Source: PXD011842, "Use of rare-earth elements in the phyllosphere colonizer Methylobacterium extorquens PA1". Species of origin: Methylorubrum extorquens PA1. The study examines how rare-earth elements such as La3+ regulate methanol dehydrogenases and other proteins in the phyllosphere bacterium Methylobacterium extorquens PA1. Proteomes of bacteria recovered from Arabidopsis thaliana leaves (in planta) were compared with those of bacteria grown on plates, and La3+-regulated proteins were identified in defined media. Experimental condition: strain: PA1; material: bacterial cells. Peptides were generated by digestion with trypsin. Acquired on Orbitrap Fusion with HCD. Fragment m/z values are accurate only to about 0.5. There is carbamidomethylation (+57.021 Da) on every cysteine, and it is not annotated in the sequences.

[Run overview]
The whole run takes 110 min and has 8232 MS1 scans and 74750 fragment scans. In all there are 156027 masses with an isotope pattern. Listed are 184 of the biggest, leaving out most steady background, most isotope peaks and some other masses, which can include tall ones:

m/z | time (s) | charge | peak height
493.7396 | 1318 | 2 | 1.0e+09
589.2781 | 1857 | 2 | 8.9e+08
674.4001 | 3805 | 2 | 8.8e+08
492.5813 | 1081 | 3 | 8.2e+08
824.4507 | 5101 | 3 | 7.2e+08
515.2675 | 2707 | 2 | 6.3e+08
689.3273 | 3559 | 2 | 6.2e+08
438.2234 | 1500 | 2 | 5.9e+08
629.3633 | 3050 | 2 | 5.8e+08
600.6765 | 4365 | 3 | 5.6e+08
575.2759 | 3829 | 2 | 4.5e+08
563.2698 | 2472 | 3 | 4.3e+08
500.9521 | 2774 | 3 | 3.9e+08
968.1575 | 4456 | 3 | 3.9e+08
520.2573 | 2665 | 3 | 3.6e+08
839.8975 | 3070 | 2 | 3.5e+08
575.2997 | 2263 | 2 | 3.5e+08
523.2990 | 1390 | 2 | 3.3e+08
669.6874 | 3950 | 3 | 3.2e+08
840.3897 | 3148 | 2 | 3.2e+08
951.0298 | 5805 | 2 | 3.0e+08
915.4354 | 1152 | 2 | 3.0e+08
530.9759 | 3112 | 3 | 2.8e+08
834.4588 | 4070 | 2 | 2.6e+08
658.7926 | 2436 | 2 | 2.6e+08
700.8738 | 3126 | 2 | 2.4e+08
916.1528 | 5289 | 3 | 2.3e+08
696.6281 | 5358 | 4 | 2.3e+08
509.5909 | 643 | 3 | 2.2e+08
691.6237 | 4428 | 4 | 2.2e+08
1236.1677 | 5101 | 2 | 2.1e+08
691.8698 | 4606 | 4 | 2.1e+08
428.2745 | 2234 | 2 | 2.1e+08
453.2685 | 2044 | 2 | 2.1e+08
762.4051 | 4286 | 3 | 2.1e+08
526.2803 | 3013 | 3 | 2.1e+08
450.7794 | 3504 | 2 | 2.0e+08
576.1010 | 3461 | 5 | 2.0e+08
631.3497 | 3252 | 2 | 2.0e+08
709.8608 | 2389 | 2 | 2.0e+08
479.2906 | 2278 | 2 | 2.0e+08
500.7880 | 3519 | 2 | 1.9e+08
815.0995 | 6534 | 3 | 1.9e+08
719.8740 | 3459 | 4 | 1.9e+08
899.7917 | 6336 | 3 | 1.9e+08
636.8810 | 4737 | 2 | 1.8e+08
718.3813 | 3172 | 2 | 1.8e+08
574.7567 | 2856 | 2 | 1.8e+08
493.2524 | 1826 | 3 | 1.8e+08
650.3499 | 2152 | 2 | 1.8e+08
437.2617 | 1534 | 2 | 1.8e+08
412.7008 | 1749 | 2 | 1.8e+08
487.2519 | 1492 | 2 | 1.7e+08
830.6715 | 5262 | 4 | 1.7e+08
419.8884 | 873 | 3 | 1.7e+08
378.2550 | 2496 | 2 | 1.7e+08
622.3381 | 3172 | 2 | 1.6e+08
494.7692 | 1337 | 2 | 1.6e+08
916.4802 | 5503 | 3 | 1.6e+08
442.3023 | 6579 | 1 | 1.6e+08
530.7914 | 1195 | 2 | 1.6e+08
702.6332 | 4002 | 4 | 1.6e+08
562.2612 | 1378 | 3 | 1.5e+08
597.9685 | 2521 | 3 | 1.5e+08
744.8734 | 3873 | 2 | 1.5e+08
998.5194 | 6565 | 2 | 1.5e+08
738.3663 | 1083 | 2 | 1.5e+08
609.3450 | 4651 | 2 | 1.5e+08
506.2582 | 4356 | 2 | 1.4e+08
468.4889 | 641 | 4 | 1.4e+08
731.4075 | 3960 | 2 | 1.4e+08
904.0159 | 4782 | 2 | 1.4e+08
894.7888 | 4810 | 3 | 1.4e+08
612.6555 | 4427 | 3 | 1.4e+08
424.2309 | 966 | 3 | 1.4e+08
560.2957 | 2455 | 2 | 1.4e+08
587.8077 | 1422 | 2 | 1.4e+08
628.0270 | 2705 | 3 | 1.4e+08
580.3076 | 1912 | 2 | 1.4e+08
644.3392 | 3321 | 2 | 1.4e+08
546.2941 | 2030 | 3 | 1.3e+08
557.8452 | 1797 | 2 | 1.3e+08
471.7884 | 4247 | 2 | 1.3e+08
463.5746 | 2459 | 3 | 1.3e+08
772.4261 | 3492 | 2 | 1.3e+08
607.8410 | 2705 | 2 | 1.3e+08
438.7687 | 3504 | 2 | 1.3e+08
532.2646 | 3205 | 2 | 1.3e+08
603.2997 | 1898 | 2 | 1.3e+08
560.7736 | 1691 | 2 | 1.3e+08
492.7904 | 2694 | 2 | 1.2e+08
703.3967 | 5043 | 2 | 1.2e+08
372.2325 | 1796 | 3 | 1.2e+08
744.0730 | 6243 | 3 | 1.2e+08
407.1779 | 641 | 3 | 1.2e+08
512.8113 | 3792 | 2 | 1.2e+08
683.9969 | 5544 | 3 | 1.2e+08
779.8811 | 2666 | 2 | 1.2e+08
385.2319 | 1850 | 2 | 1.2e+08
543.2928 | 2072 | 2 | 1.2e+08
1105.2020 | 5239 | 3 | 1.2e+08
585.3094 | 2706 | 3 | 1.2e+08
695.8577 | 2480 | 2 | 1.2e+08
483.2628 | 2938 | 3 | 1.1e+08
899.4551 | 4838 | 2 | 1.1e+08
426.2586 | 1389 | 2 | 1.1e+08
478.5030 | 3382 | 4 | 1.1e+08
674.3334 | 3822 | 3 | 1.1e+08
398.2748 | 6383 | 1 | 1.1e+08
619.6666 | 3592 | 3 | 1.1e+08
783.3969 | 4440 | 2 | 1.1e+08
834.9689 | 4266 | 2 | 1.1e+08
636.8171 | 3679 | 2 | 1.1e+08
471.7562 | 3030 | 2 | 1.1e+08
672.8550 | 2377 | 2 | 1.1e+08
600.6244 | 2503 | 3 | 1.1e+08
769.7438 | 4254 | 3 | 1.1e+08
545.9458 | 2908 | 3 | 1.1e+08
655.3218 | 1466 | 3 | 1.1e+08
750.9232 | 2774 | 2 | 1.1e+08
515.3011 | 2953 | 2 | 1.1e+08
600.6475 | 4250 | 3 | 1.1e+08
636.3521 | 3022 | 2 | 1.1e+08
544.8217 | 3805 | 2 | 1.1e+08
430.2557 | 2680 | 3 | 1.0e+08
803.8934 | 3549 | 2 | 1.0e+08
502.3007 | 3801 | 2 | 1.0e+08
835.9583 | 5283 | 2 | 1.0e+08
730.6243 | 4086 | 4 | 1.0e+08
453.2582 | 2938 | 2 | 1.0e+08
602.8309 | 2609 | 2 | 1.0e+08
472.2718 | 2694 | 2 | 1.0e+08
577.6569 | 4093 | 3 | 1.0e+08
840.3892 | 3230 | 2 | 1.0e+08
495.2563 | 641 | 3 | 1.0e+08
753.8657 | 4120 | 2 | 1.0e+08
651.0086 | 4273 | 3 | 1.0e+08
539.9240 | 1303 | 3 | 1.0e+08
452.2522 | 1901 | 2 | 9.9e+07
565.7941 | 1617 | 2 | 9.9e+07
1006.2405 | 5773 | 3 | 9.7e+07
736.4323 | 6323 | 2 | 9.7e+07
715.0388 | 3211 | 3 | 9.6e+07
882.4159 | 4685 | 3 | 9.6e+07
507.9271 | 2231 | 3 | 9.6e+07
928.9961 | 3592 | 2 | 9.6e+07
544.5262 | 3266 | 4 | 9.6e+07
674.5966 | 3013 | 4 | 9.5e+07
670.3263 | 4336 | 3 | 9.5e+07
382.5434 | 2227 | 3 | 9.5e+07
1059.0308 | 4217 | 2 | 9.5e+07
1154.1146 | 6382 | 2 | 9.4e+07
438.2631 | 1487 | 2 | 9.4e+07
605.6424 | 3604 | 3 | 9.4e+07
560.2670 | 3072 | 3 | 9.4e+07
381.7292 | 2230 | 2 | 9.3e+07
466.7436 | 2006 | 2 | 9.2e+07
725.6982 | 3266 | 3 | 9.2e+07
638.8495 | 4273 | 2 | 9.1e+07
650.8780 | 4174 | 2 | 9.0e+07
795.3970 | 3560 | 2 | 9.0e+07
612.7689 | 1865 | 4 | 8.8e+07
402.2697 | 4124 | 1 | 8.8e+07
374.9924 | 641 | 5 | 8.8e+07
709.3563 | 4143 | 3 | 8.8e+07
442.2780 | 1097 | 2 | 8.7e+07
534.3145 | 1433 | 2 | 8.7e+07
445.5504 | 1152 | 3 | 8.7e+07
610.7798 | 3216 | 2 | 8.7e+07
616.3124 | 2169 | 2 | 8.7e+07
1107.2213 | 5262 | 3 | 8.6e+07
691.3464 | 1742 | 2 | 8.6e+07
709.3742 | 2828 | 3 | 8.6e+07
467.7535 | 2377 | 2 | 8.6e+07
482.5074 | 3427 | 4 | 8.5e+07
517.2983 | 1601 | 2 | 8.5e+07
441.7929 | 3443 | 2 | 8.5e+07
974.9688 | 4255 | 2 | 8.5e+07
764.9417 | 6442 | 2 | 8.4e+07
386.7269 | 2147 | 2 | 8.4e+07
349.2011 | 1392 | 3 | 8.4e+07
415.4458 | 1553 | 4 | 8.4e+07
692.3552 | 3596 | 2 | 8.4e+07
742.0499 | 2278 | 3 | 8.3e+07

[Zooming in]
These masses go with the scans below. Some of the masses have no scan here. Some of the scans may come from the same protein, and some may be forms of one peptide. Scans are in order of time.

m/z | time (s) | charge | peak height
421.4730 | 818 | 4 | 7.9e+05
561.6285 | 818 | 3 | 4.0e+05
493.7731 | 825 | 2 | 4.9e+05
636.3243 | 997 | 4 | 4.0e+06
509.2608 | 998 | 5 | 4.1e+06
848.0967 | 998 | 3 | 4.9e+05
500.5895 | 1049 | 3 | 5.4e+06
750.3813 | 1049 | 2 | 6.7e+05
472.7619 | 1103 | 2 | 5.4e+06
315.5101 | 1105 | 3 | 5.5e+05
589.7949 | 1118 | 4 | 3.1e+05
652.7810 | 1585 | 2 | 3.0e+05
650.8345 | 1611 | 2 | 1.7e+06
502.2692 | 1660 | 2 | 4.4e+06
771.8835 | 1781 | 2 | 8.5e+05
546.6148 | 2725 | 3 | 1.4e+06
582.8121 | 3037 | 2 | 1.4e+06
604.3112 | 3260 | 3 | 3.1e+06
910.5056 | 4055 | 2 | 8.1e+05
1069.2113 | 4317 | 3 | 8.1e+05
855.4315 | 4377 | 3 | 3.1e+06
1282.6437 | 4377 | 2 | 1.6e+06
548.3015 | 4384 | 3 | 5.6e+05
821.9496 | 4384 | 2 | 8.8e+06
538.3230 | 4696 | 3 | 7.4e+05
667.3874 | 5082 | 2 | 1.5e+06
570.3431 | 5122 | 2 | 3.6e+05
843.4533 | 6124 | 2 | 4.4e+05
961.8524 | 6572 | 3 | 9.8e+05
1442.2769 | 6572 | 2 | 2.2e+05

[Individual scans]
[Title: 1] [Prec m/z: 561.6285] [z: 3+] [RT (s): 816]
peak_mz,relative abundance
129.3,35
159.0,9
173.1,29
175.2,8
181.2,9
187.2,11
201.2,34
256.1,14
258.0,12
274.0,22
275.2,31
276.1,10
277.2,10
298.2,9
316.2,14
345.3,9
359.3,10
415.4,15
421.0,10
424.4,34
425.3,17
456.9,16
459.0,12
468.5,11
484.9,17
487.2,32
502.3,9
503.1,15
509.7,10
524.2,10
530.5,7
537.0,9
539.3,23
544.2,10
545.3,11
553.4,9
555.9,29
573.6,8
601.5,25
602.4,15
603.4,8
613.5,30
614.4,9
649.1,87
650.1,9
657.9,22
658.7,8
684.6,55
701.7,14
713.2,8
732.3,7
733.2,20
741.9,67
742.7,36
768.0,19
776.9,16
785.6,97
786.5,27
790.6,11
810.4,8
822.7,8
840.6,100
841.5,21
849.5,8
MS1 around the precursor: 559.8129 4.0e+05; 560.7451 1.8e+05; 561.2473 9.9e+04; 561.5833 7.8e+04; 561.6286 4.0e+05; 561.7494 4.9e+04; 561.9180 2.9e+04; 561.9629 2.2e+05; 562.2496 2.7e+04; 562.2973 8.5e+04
Peptide call: LSDAADAAKPGAKPDAGK 99%
Peak assignments: 173.1 [a2] | 201.2 [b2] | 275.2 [y3] | 298.2 [b3-H2O] | 316.2 [b3] | 421.0 [y9²⁺] | 456.9 [y15³⁺] | 484.9 [y10²⁺] | 487.2 [y5] | 524.2 [y17³⁺] | 613.5 [y13²⁺] | 649.1 [y14²⁺] | 684.6 [y15²⁺] | 741.9 [y16²⁺] | 785.6 [y17²⁺] | 840.6 [y9] | 841.5 [y9 13C]

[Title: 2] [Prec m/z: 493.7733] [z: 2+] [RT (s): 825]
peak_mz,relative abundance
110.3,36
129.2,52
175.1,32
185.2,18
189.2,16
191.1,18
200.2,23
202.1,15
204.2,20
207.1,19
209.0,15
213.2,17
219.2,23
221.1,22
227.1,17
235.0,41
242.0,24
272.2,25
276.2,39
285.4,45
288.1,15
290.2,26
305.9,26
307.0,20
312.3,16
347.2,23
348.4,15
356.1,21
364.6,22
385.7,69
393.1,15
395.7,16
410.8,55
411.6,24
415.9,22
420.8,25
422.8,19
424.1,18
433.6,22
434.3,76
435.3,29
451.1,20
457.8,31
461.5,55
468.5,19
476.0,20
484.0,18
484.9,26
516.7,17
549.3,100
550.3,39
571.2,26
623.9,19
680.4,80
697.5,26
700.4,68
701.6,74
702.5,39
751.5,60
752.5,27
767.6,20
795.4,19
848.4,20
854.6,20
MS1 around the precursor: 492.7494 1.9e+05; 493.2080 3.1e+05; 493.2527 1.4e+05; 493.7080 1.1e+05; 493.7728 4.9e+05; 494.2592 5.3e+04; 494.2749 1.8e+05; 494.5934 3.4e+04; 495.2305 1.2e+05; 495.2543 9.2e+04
Peptide call: unknown

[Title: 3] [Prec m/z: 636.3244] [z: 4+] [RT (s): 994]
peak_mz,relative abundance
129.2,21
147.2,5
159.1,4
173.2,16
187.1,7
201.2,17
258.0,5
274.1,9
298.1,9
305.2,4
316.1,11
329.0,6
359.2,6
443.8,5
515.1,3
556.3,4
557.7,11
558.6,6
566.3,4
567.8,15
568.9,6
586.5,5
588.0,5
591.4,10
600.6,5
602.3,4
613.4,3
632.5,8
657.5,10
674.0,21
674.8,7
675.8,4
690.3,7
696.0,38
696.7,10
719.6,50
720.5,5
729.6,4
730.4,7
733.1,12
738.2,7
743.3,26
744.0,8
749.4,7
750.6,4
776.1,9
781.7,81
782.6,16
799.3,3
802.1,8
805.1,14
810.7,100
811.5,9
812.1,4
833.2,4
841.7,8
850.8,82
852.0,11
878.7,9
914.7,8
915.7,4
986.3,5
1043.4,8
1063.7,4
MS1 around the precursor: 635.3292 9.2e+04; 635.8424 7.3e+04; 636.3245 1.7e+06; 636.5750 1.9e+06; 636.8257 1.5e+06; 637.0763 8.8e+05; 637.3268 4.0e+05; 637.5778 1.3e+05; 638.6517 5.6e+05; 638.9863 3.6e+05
Against scan 1, this peptide measures about 859.40 Da heavier. Recurring here: that scan's b2 and b3. Moved by the same mass, divided by the ion's charge: that scan's y9²⁺ to 850.8 (y19²⁺ here), y10²⁺ to 914.7 (y20²⁺ here), y15³⁺ to 743.3 (y25³⁺ here), y17³⁺ to 810.7 (y27³⁺ here).
Peptide call: LSDAADAAKPGAKPDAGKESAGASASAK 99%
Peak assignments: 129.2 [y1-H2O] | 147.2 [y1] | 173.2 [a2] | 201.2 [b2] | 298.1 [b3-H2O] | 305.2 [y3] | 316.1 [b3] | 567.8 [y13²⁺ or y19³⁺] | 591.4 [y7] | 657.5 [y22³⁺] | 674.0 [y15²⁺] | 696.0 [y23³⁺ or b15-H2O²⁺] | 719.6 [y24³⁺] | 743.3 [y25³⁺] | 749.4 [y9] | 750.6 [y9 13C] | 781.7 [y26³⁺] | 802.1 [y18²⁺] | 810.7 [y27³⁺] | 833.2 [b18²⁺] | 841.7 [y19-H2O²⁺] | 850.8 [y19²⁺] | 878.7 [y10] | 914.7 [y20²⁺] | 1063.7 [y12]

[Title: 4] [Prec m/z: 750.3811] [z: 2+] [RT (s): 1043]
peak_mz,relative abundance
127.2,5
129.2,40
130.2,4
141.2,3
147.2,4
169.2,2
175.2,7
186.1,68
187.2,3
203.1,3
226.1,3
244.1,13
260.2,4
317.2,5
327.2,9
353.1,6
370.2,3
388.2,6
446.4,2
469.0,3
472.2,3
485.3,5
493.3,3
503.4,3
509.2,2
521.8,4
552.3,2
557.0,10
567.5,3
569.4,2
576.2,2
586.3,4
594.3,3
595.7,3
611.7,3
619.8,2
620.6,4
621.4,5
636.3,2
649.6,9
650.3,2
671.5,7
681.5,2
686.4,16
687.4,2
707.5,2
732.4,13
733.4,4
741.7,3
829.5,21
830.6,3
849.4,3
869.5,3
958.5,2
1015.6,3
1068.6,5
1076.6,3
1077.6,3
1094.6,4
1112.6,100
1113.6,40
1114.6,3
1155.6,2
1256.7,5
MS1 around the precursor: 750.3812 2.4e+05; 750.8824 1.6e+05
Peptide call: AMGKPGEPSAAASTPK 99%
Peak assignments: 129.2 [y1-H2O] | 147.2 [y1] | 175.2 [a2] | 203.1 [b2] | 244.1 [y2] | 260.2 [b3] | 327.2 [y3-H2O] | 370.2 [b4-H2O] | 388.2 [b4] | 485.3 [b5] | 503.4 [y5] | 557.0 [y12²⁺] | 649.6 [y14²⁺] | 671.5 [b7] | 732.4 [y8] | 733.4 [y8 13C] | 829.5 [y9] | 830.6 [y9 13C] | 958.5 [y10] | 1015.6 [y11] | 1068.6 [b12] | 1094.6 [y12-H2O] | 1112.6 [y12] | 1113.6 [y12 13C] | 1155.6 [b13] | 1256.7 [b14]

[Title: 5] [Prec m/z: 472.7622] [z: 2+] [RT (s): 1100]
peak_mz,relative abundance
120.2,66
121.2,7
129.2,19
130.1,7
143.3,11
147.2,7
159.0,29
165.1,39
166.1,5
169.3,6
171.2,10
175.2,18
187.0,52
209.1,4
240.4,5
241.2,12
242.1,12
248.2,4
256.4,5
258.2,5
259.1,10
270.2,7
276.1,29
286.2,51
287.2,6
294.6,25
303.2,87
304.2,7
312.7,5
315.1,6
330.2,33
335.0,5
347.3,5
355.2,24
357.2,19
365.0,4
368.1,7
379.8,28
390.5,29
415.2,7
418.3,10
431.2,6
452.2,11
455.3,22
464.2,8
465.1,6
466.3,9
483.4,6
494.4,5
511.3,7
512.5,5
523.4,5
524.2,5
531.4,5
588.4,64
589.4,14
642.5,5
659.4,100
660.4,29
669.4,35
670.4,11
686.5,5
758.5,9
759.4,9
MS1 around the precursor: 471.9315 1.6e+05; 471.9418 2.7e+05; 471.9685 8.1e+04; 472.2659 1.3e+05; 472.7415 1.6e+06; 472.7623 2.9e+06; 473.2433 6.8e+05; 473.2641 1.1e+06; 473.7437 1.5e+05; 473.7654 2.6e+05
Peptide call: DAVAGLDKR 99%
Peak assignments: 159.0 [a2] | 175.2 [y1] | 187.0 [b2] | 258.2 [a3] | 286.2 [b3] | 294.6 [y5²⁺] | 303.2 [y2] | 330.2 [y6²⁺] | 357.2 [b4] | 379.8 [y7²⁺] | 418.3 [y3] | 531.4 [y4] | 588.4 [y5] | 589.4 [y5 13C] | 659.4 [y6] | 660.4 [y6 13C] | 758.5 [y7]

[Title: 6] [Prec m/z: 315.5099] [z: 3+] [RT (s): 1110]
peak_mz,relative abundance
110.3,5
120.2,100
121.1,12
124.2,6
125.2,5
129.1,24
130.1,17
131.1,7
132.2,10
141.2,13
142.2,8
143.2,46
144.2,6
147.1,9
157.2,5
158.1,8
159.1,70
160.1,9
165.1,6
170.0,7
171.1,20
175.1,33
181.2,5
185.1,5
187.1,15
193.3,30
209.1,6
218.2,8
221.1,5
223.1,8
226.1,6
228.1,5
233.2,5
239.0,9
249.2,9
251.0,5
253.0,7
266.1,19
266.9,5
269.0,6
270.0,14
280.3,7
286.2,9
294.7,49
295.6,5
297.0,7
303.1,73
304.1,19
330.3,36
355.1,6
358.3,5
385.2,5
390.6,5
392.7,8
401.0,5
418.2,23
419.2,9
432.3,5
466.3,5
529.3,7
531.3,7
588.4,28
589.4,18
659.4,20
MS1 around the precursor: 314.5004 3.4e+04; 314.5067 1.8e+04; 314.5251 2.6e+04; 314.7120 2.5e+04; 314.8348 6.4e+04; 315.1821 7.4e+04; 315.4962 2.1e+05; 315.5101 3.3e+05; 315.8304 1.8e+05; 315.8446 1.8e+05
The same neutral mass as scan 5, in a different charge state and at about the same time. Shared peaks include that scan's y1, y2, y3, y4, y5, y5²⁺, y6 and y6²⁺.
Peptide call: DAVAGLDKR 99%
Peak assignments: 158.1 [y1-NH3] | 159.1 [a2] | 175.1 [y1] | 187.1 [b2] | 266.1 [y4²⁺] | 286.2 [b3] | 294.7 [y5²⁺] | 303.1 [y2] | 330.3 [y6²⁺] | 418.2 [y3] | 419.2 [y3 13C] | 531.3 [y4] | 588.4 [y5] | 659.4 [y6]

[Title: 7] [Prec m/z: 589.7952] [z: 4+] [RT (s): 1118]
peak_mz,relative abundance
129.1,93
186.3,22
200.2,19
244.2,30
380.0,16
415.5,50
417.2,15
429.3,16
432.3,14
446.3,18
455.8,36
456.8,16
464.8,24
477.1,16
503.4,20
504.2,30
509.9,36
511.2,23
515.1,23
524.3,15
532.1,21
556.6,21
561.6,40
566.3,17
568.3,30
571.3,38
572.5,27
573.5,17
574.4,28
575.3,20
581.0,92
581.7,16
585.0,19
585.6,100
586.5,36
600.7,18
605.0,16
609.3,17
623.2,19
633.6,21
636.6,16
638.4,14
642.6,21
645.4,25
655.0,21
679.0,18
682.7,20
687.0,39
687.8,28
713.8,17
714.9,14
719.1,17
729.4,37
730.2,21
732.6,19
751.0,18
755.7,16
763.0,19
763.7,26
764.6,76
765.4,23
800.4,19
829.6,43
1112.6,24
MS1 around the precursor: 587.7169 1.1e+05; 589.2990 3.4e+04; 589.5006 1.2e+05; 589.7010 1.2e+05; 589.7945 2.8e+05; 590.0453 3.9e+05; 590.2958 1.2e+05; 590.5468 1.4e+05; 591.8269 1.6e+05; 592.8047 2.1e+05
Relative to scan 4, this peptide measures about 856.40 Da heavier. Recurring here: scan 4's y2, y5, y8, y9 and y12.
Peptide call: DSSRPADKAMGKPGEPSAAASTPK 99%
Peak assignments: 129.1 [y1-H2O] | 244.2 [y2] | 415.5 [y9²⁺] | 429.3 [b4-NH3 or b8²⁺] | 432.3 [y4] | 446.3 [b4] | 464.8 [b9²⁺] | 503.4 [y5] | 574.4 [y6] | 585.6 [precursor-H2O⁴⁺] | 623.2 [b12²⁺] | 645.4 [y7] | 729.4 [b7] | 732.6 [y8] | 755.7 [b15-H2O²⁺] | 764.6 [b15²⁺] | 829.6 [y9] | 1112.6 [y12]

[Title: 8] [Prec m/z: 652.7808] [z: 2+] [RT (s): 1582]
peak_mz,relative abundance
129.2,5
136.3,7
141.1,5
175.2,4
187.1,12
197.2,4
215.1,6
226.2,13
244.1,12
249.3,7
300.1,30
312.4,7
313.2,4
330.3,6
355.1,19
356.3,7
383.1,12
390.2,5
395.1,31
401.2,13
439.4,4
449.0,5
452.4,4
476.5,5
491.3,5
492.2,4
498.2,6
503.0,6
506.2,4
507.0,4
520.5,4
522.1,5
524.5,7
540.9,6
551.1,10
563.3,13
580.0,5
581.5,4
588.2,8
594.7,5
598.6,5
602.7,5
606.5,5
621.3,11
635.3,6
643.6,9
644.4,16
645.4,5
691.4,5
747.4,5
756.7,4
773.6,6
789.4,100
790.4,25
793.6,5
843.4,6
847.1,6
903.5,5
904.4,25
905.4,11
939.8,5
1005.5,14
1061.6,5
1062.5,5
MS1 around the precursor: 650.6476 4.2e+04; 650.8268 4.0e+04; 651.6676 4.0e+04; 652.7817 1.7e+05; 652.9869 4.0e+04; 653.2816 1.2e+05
Peptide call: ADLTDPENCNR 99%
Peak assignments: 175.2 [y1] | 187.1 [b2] | 300.1 [b3] | 383.1 [b4-H2O] | 395.1 [y6²⁺] | 401.2 [b4] | 498.2 [b5-H2O] | 563.3 [y4] | 643.6 [precursor-H2O²⁺] | 789.4 [y6] | 790.4 [y6 13C] | 904.4 [y7] | 905.4 [y7 13C] | 1005.5 [y8]

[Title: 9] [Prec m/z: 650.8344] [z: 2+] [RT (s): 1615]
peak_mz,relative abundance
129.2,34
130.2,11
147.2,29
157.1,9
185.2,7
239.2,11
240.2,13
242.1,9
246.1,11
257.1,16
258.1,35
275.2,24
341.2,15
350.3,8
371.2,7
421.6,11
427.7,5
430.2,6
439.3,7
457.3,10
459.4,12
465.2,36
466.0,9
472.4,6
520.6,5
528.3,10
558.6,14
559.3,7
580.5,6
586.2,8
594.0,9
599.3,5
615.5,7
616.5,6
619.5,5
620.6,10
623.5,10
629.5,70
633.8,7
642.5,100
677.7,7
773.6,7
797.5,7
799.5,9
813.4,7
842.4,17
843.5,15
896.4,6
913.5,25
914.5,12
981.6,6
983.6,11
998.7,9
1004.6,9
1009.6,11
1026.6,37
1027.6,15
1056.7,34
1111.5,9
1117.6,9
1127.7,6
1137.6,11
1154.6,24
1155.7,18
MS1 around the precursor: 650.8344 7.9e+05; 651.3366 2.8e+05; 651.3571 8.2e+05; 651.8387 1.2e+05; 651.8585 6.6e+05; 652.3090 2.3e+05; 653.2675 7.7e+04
Peptide call: [Carbamyl]-AAADRANEALQK 80% / something unlisted 20%
Peak assignments: 129.2 [y1-H2O] | 147.2 [y1] | 239.2 [b3-H2O] | 240.2 [b3-NH3] | 275.2 [y2] | 457.3 [b9²⁺] | 459.4 [y4] | 465.2 [y8²⁺] | 528.3 [b5] | 558.6 [y10²⁺] | 594.0 [y11²⁺] | 599.3 [b6] | 773.6 [y7] | 842.4 [b8] | 896.4 [b9-NH3] | 913.5 [b9] | 914.5 [b9 13C] | 1009.6 [b10-NH3] | 1026.6 [b10] | 1137.6 [b11-NH3] | 1154.6 [b11] | 1155.7 [b11 13C]

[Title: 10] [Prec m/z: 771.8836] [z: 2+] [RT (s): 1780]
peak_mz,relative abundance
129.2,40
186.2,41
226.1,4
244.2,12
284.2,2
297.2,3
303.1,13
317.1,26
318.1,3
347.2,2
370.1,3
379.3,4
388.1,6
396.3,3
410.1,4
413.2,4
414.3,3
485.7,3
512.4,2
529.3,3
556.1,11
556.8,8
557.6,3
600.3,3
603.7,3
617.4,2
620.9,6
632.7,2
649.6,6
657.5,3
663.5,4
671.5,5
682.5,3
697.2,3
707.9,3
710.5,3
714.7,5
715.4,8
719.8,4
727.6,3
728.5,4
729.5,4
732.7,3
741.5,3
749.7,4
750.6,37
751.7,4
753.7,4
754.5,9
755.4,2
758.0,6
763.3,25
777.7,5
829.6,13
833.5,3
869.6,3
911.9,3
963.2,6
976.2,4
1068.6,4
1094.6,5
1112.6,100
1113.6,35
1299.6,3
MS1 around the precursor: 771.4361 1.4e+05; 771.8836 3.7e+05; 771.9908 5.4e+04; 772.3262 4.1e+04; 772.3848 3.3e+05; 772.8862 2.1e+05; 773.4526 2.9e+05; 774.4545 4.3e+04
Compared with scan 4, the neutral mass is about 43.01 Da heavier. Shared peaks include that scan's y2, y9 and y12. Moved by the same mass: that scan's b3 to 303.1, b14 to 1299.6.
Peptide call: [Carbamyl]-AMGKPGEPSAAASTPK 85% / something unlisted 15%
Peak assignments: 129.2 [y1-H2O] | 226.1 [y2-H2O] | 244.2 [y2] | 303.1 [b3] | 413.2 [b4-H2O] | 620.9 [y13²⁺] | 697.2 [b7-NH3] | 829.6 [y9] | 1112.6 [y12] | 1113.6 [y12 13C] | 1299.6 [b14]

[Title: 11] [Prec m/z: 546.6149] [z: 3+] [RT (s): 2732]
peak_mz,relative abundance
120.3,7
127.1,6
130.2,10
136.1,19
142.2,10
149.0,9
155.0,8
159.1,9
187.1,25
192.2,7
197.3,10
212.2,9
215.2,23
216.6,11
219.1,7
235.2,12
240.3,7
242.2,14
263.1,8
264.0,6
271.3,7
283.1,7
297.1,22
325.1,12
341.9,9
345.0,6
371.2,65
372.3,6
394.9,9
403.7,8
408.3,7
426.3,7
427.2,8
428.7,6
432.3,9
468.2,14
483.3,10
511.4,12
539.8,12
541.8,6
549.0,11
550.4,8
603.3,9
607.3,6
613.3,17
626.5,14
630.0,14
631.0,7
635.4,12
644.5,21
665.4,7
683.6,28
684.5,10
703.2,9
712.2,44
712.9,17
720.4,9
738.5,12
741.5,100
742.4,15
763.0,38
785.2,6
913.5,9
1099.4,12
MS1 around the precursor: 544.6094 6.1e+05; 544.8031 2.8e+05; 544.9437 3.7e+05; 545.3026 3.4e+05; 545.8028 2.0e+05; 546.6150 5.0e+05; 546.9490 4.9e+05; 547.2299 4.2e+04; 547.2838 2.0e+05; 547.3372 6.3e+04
Peptide call: ITGPGIWGDPPDREK 99%
Peak assignments: 130.2 [y1-NH3] | 159.1 [W immonium] | 187.1 [a2] | 197.3 [b2-H2O] | 215.2 [b2] | 371.2 [y6²⁺] | 408.3 [b5-H2O] | 426.3 [b5] | 428.7 [y7²⁺] | 432.3 [y3] | 550.4 [y9²⁺] | 607.3 [y10²⁺] | 626.5 [y5-H2O or y11-H2O²⁺] | 635.4 [y11²⁺] | 644.5 [y5] | 712.2 [y13²⁺] | 741.5 [y6] | 742.4 [y6 13C] | 763.0 [y14²⁺] | 913.5 [y8]

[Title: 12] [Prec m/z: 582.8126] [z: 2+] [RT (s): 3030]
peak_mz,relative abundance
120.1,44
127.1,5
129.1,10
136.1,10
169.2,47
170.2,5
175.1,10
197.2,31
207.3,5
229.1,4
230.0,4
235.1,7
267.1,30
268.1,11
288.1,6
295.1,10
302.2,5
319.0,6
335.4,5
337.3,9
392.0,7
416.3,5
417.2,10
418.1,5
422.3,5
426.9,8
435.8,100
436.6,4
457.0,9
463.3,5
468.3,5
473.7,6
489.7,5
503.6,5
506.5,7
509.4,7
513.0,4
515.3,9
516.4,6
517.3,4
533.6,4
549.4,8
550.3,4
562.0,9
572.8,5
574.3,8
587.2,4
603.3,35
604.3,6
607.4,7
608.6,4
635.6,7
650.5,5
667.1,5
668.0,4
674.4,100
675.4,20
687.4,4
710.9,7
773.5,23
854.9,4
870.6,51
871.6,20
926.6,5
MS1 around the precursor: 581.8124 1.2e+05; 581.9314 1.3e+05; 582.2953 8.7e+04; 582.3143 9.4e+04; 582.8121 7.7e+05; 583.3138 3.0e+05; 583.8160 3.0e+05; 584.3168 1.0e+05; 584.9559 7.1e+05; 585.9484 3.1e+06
Peptide call: FFPVASVQNR 99%
Peak assignments: 175.1 [y1] | 267.1 [a2] | 295.1 [b2] | 417.2 [y3] | 435.8 [y8²⁺] | 463.3 [a4] | 603.3 [y5] | 604.3 [y5 13C] | 674.4 [y6] | 675.4 [y6 13C] | 773.5 [y7] | 870.6 [y8] | 871.6 [y8 13C]

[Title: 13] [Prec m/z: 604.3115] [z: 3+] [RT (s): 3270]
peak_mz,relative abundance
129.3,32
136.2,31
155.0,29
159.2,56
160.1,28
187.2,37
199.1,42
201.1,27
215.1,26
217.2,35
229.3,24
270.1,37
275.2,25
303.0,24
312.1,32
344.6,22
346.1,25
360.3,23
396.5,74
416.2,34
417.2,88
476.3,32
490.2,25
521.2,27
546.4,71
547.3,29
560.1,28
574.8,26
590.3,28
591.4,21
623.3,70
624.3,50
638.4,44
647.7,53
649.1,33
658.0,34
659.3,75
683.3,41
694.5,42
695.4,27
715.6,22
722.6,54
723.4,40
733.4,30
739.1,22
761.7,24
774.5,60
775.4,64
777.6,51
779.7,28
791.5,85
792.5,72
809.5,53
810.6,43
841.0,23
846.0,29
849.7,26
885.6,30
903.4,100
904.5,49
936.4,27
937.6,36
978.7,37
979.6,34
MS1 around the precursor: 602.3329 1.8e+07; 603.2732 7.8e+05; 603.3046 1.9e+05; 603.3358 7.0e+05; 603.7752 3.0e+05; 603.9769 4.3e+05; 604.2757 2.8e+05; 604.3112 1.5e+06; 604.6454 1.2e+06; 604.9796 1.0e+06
Peptide call: HVGLSEVSVEDIEAAQK 99%
Peak assignments: 275.2 [y2] | 346.1 [y3] | 417.2 [y4] | 546.4 [y5] | 547.3 [y5 13C] | 623.3 [b6] | 659.3 [y6 or y12²⁺] | 722.6 [b7] | 733.4 [b14²⁺] | 774.5 [y7] | 809.5 [b8] | 903.4 [y8] | 904.5 [y8 13C]

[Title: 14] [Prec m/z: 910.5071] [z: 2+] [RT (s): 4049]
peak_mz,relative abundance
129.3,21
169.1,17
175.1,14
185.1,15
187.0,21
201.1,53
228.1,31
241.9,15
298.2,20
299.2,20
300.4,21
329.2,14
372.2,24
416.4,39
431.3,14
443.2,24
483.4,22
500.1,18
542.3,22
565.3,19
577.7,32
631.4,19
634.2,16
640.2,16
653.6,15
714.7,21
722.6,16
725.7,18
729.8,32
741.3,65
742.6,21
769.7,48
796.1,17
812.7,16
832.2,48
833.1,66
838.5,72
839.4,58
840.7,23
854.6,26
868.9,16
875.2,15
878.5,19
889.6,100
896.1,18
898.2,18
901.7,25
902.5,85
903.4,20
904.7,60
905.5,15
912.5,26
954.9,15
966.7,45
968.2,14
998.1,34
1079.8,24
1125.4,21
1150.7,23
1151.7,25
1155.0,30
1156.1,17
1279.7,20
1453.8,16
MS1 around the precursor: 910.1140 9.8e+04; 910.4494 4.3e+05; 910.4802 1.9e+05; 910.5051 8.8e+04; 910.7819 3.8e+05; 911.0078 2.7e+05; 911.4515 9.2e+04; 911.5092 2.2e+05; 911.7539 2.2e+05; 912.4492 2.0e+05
Peptide call: [Carbamyl]-LAANEQALKPLPDAVAR 65% / something unlisted 35%
Peak assignments: 129.3 [a1] | 175.1 [y1] | 228.1 [b2] | 299.2 [b3] | 416.4 [y4] | 542.3 [b5] | 640.2 [y12²⁺] | 741.3 [b7 or y7] | 838.5 [y8] | 854.6 [b8] | 901.7 [precursor-H2O²⁺] | 966.7 [y9] | 1079.8 [y10 or b10] | 1150.7 [y11]

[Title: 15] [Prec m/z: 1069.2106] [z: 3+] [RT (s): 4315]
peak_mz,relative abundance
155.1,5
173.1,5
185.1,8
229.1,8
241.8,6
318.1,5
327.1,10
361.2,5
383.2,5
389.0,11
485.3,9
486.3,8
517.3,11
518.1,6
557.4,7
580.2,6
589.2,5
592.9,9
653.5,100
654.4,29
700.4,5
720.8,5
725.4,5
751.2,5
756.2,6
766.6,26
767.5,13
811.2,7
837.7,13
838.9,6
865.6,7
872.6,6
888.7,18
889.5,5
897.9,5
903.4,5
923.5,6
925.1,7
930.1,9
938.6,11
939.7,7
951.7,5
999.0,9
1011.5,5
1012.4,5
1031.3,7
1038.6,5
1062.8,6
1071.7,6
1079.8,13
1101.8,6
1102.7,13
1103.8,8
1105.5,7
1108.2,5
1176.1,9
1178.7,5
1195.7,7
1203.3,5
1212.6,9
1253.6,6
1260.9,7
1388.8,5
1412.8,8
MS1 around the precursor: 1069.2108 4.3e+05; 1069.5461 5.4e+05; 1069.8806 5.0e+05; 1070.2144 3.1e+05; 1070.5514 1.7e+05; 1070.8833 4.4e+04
Peptide call: EAAELKTFGTPGVEPGYAGAGTYTALPAPAAAR 90%
Peak assignments: 485.3 [y5] | 653.5 [y7] | 654.4 [y7 13C] | 766.6 [y8] | 767.5 [y8 13C] | 837.7 [y9] | 865.6 [b17-H2O²⁺] | 872.6 [b8-H2O] | 888.7 [y19²⁺] | 938.6 [y10 or b19²⁺] | 1031.3 [y22²⁺] | 1079.8 [y23²⁺] | 1101.8 [y11] | 1176.1 [b24-H2O²⁺] | 1412.8 [b14-H2O]

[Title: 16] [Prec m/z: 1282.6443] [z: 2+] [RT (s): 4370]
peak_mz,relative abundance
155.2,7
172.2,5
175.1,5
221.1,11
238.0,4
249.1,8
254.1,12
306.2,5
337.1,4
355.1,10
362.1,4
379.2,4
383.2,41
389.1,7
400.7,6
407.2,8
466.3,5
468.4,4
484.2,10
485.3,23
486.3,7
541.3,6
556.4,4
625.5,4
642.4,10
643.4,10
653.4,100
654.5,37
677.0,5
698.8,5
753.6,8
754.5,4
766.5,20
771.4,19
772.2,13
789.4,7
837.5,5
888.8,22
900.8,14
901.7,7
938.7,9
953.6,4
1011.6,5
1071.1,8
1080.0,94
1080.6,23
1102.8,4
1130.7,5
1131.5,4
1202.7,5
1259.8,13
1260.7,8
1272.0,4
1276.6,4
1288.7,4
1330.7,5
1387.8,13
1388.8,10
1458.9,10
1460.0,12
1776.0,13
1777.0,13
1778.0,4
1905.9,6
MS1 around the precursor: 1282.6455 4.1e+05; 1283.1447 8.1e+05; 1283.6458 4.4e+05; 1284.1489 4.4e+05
Against scan 15, the neutral mass is about 641.34 Da lighter. Shared peaks include scan 15's y5, y7, y8, y9, y19²⁺ and y23²⁺.
Peptide call: TFGTPGVEPGYAGAGTYTALPAPAAAR 99%
Peak assignments: 175.1 [y1] | 221.1 [a2] | 249.1 [b2] | 306.2 [b3] | 379.2 [a4] | 389.1 [b4-H2O] | 407.2 [b4] | 468.4 [y5-NH3] | 485.3 [y5] | 556.4 [y6] | 642.4 [b7-H2O] | 653.4 [y7] | 654.5 [y7 13C] | 766.5 [y8] | 771.4 [b8-H2O] | 789.4 [b8] | 837.5 [y9] | 888.8 [y19²⁺] | 938.7 [y10] | 1080.0 [y23²⁺] | 1202.7 [y12] | 1259.8 [y13] | 1260.7 [y13 13C] | 1330.7 [y14] | 1387.8 [y15] | 1388.8 [y15 13C] | 1458.9 [y16] | 1776.0 [y19] | 1777.0 [y19 13C]

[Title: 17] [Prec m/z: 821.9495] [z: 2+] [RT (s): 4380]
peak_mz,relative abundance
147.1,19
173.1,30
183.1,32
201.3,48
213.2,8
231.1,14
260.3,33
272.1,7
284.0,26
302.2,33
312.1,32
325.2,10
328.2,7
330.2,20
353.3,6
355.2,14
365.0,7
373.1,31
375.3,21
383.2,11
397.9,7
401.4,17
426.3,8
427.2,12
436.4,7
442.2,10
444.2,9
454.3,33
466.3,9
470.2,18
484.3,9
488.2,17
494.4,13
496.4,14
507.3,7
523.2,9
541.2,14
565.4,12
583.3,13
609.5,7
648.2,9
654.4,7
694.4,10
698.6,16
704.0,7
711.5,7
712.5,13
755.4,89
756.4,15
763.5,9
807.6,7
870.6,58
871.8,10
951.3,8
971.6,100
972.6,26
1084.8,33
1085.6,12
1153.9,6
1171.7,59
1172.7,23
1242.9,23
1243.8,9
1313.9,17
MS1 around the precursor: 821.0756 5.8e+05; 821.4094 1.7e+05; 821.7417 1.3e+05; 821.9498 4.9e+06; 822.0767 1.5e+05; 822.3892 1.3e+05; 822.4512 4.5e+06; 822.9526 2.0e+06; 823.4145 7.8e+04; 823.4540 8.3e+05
Peptide call: VTEAASLTDGPILDLK 99%
Peak assignments: 147.1 [y1] | 173.1 [a2] | 183.1 [b2-H2O] | 201.3 [b2] | 260.3 [y2] | 302.2 [a3] | 312.1 [b3-H2O] | 330.2 [b3] | 375.3 [y3] | 383.2 [b4-H2O] | 401.4 [b4] | 444.2 [a5] | 454.3 [b5-H2O] | 488.2 [y4] | 541.2 [b6-H2O] | 654.4 [b7-H2O] | 698.6 [y6] | 755.4 [y7] | 756.4 [y7 13C] | 870.6 [y8] | 971.6 [y9] | 972.6 [y9 13C] | 1084.8 [y10] | 1085.6 [y10 13C] | 1171.7 [y11] | 1172.7 [y11 13C] | 1242.9 [y12] | 1243.8 [y12 13C] | 1313.9 [y13]

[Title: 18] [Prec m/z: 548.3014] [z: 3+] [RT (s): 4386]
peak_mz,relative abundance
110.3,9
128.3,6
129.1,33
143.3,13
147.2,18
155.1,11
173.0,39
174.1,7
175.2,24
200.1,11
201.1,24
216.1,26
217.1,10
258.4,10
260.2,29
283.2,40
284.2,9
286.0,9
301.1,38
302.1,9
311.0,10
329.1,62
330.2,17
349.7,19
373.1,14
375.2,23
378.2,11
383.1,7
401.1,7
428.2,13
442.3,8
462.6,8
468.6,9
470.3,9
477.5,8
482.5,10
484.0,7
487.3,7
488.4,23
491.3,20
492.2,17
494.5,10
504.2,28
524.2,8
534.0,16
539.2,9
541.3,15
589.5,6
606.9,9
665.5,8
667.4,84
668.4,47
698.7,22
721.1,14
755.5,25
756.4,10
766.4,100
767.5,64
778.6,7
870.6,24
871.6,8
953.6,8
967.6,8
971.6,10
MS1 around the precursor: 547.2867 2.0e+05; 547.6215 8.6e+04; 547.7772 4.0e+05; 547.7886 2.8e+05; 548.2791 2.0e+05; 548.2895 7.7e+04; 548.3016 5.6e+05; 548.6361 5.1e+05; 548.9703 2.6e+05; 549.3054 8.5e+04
The same neutral mass as scan 17, in a different charge state and at about the same time. Recurring here: that scan's b4, y1, y2, y3, y4, y7, y8 and y9.
Peptide call: VTEAASLTDGPILDLK 99%
Peak assignments: 129.1 [y1-H2O] | 147.2 [y1] | 173.0 [a2] | 201.1 [b2] | 260.2 [y2] | 301.1 [y5²⁺] | 349.7 [y6²⁺] | 375.2 [y3] | 401.1 [b4] | 470.3 [y4-H2O] | 477.5 [y9-H2O²⁺] | 488.4 [y4] | 534.0 [y10-H2O²⁺] | 541.3 [b6-H2O] | 755.5 [y7] | 756.4 [y7 13C] | 870.6 [y8] | 871.6 [y8 13C] | 953.6 [y9-H2O] | 971.6 [y9]

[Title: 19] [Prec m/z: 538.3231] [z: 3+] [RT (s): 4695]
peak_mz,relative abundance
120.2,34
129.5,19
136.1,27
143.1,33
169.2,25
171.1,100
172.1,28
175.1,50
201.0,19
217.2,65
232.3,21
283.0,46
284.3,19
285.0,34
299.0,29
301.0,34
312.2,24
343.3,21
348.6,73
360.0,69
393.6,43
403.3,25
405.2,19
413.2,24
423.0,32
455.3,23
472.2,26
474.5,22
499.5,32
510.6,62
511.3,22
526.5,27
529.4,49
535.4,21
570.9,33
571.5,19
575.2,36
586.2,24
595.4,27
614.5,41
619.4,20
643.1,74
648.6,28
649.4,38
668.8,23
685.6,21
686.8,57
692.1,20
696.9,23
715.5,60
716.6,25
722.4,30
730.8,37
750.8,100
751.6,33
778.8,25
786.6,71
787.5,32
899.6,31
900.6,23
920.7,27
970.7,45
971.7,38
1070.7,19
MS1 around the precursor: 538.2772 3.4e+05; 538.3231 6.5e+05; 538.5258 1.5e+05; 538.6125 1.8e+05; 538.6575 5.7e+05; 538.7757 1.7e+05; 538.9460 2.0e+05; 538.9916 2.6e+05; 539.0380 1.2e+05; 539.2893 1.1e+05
Peptide call: LGASGSAVALAWLLKR 99%
Peak assignments: 143.1 [a2] | 171.1 [b2] | 175.1 [y1] | 405.2 [b10-H2O²⁺] | 455.3 [b6-H2O] | 511.3 [y4-H2O] | 529.4 [y4] | 535.4 [y9²⁺] | 570.9 [y10²⁺] | 614.5 [y11²⁺] | 643.1 [y12²⁺] | 686.8 [y13²⁺] | 715.5 [y5] | 716.6 [y5 13C] | 722.4 [y14²⁺] | 750.8 [y15²⁺] | 786.6 [y6] | 787.5 [y6 13C] | 899.6 [y7] | 900.6 [y7 13C] | 970.7 [y8]

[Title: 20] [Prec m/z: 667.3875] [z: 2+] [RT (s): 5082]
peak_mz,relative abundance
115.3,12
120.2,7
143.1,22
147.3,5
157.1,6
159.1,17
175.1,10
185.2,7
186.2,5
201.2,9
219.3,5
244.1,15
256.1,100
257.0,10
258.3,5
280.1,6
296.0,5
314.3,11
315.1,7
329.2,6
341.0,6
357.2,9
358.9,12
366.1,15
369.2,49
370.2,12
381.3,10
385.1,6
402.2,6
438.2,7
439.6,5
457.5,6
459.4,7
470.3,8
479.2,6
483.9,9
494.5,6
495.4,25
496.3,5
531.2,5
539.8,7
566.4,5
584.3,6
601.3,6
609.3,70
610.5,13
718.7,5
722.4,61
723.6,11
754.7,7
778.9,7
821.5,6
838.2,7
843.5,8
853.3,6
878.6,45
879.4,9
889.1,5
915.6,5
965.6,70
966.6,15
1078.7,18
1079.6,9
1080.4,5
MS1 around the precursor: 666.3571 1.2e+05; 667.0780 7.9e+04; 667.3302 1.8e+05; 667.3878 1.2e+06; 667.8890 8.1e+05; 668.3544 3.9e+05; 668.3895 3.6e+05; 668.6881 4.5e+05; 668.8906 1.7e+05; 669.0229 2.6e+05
Peptide call: not identified

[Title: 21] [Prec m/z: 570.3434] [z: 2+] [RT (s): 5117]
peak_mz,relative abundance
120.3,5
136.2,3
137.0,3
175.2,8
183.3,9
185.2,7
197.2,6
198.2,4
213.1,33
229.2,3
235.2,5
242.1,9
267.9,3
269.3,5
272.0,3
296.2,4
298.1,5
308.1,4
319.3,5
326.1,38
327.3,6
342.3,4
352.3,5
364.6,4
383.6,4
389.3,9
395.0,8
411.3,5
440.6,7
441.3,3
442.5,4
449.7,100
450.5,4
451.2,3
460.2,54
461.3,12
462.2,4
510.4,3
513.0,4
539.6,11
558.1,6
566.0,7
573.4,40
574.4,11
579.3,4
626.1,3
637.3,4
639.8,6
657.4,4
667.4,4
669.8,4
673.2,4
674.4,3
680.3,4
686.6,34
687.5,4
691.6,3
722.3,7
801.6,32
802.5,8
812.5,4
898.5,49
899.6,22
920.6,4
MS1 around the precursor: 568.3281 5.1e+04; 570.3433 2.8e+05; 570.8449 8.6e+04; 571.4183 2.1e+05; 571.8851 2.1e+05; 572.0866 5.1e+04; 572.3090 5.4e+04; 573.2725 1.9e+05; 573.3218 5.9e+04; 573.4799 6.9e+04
Peptide call: AGLPDLIATLR 99%
Peak assignments: 175.2 [y1] | 242.1 [b3] | 389.3 [y3] | 449.7 [y8²⁺] | 460.2 [y4] | 461.3 [y4 13C] | 573.4 [y5] | 574.4 [y5 13C] | 680.3 [b7] | 686.6 [y6] | 687.5 [y6 13C] | 801.6 [y7] | 802.5 [y7 13C] | 898.5 [y8] | 899.6 [y8 13C]

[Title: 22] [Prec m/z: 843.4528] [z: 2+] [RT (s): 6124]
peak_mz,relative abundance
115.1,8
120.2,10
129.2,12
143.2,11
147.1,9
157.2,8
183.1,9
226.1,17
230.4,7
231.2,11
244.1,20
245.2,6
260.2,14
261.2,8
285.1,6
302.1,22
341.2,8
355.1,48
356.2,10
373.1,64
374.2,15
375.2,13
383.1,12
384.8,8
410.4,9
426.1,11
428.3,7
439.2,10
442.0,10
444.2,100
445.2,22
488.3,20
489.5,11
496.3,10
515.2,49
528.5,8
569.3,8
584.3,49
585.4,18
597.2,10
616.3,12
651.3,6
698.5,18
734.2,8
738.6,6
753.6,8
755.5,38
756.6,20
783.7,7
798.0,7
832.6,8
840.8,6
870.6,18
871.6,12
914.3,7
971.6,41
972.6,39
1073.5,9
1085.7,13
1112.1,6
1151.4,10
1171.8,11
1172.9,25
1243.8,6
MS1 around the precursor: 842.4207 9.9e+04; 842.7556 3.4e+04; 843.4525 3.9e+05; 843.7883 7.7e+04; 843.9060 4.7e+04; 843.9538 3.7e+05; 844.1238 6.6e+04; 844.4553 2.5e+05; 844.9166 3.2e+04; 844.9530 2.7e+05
Against scan 17, the neutral mass is about 43.01 Da heavier. Recurring here: scan 17's y1, y2, y4, y6, y7, y8, y9 and y11. Shifted by that mass: scan 17's b2 to 244.1, b3 to 373.1, b4 to 444.2.
Peptide call: [Carbamyl]-VTEAASLTDGPILDLK 90%
Peak assignments: 115.1 [a1] | 129.2 [y1-H2O] | 143.2 [b1] | 147.1 [y1] | 226.1 [b2-H2O] | 244.1 [b2] | 260.2 [y2] | 355.1 [b3-H2O] | 356.2 [b3-H2O 13C] | 373.1 [b3] | 374.2 [b3 13C] | 426.1 [b4-H2O] | 444.2 [b4] | 445.2 [b4 13C] | 488.3 [y4] | 515.2 [b5] | 584.3 [b6-H2O] | 585.4 [b6-H2O 13C] | 698.5 [y6] | 738.6 [y7-NH3] | 755.5 [y7] | 756.6 [y7 13C] | 870.6 [y8] | 871.6 [y8 13C] | 971.6 [y9] | 1085.7 [b11] | 1171.8 [y11]

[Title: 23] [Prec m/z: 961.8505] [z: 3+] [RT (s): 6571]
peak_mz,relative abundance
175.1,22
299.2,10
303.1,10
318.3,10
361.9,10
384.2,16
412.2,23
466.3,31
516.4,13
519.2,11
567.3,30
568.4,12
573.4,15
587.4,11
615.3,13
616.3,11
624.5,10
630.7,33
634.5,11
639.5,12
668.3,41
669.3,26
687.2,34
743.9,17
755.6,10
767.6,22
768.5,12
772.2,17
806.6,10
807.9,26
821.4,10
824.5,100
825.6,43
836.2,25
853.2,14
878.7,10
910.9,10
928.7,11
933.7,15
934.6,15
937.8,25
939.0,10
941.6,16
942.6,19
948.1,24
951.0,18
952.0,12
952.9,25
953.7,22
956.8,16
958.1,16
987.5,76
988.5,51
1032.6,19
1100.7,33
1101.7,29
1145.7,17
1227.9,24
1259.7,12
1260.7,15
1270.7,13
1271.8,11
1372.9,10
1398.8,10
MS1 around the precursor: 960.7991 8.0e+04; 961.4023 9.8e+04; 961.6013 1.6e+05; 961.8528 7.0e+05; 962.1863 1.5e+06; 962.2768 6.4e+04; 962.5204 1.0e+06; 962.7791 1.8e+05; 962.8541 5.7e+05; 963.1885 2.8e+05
Peptide call: GGAGFGSVAASGLIGGLIGAGLLYGVTTYQR 99%
Peak assignments: 175.1 [y1] | 303.1 [y2] | 384.2 [y6²⁺] | 466.3 [y3] | 567.3 [y4] | 568.4 [y4 13C] | 615.3 [b8-H2O] | 630.7 [b16²⁺] | 668.3 [y5] | 687.2 [b17²⁺] | 767.6 [y6] | 768.5 [y6 13C] | 772.2 [b19²⁺] | 824.5 [y7] | 825.6 [y7 13C] | 836.2 [b21²⁺] | 987.5 [y8] | 988.5 [y8 13C] | 1032.6 [b13] | 1100.7 [y9] | 1101.7 [y9 13C] | 1145.7 [b14] | 1259.7 [b16] | 1270.7 [y11] | 1271.8 [y11 13C] | 1398.8 [y13]

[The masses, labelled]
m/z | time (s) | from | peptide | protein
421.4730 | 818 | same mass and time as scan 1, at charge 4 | LSDAADAAKPGAKPDAGK | Translation initiation factor 2 (A0A2N9AXV3)
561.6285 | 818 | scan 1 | LSDAADAAKPGAKPDAGK | Translation initiation factor 2 (A0A2N9AXV3)
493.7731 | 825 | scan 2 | not assigned | -
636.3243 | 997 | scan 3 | LSDAADAAKPGAKPDAGKESAGASASAK | Translation initiation factor 2 (A0A2N9AXV3)
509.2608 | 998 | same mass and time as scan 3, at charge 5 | LSDAADAAKPGAKPDAGKESAGASASAK | Translation initiation factor 2 (A0A2N9AXV3)
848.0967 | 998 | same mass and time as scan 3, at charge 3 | LSDAADAAKPGAKPDAGKESAGASASAK | Translation initiation factor 2 (A0A2N9AXV3)
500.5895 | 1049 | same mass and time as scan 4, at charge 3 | AMGKPGEPSAAASTPK | Translation initiation factor 2 (A0A2N9AXV3)
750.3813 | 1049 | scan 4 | AMGKPGEPSAAASTPK | Translation initiation factor 2 (A0A2N9AXV3)
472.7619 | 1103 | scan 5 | DAVAGLDKR | Translation initiation factor 2 (A0A2N9AXV3)
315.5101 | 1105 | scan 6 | DAVAGLDKR | Translation initiation factor 2 (A0A2N9AXV3)
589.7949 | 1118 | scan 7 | DSSRPADKAMGKPGEPSAAASTPK | Translation initiation factor 2 (A0A2N9AXV3)
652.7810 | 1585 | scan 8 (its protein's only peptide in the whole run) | ADLTDPENCNR | DUF3108 domain-containing protein (A0AAX3WG61) (rests on one peptide)
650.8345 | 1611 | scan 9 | [Carbamyl]-AAADRANEALQK (uncertain) | Translation initiation factor 2 (A0A2N9AXV3), if the peptide is right
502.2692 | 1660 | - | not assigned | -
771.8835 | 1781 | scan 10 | [Carbamyl]-AMGKPGEPSAAASTPK | Translation initiation factor 2 (A0A2N9AXV3)
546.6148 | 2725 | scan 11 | ITGPGIWGDPPDREK | Aldo/keto reductase (B7KUX9)
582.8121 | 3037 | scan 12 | FFPVASVQNR | Aldo/keto reductase (B7KUX9)
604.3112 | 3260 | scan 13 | HVGLSEVSVEDIEAAQK | Aldo/keto reductase (B7KUX9)
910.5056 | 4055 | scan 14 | [Carbamyl]-LAANEQALKPLPDAVAR (uncertain) | Translation initiation factor 2 (A0A2N9AXV3), if the peptide is right
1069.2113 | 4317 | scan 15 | EAAELKTFGTPGVEPGYAGAGTYTALPAPAAAR | LapA family protein (A0AAX3WHT6)
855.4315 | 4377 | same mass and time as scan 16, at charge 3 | TFGTPGVEPGYAGAGTYTALPAPAAAR | LapA family protein (A0AAX3WHT6)
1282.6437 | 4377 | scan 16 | TFGTPGVEPGYAGAGTYTALPAPAAAR | LapA family protein (A0AAX3WHT6)
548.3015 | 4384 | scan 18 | VTEAASLTDGPILDLK | Translation initiation factor 2 (A0A2N9AXV3)
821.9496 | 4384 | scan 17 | VTEAASLTDGPILDLK | Translation initiation factor 2 (A0A2N9AXV3)
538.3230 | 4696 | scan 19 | LGASGSAVALAWLLKR | Aldo/keto reductase (B7KUX9)
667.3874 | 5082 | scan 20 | not assigned | -
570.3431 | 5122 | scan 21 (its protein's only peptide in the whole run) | AGLPDLIATLR | Type III PLP-dependent enzyme (A0AAX3WD90) (rests on one peptide)
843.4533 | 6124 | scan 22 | [Carbamyl]-VTEAASLTDGPILDLK | Translation initiation factor 2 (A0A2N9AXV3)
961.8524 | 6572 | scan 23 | GGAGFGSVAASGLIGGLIGAGLLYGVTTYQR | Translation initiation factor 2 (A0A2N9AXV3)
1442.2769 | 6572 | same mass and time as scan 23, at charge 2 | GGAGFGSVAASGLIGGLIGAGLLYGVTTYQR | Translation initiation factor 2 (A0A2N9AXV3)

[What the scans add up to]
- Scans 1, 3, 4, 5, 6, 7, 10, 17, 18, 22 and 23: 7 peptides of Translation initiation factor 2 (TK0001_5588, A0A2N9AXV3, Methylorubrum extorquens). These scans cover residues 46-69, 241-256, 260-287, 305-335 and 355-363 of its 763 residues. Scans 9 and 14 may belong here too.
- Scans 11, 12, 13 and 19: 4 peptides of Aldo/keto reductase (Mchl_5154, B7KUX9, Methylorubrum extorquens). These scans cover residues 28-42, 156-182 and 229-244 of its 292 residues.
- Scans 15 and 16: 2 peptides of LapA family protein (KEC54_00695, A0AAX3WHT6, Methylorubrum extorquens). These scans cover residues 90-122 of its 122 residues.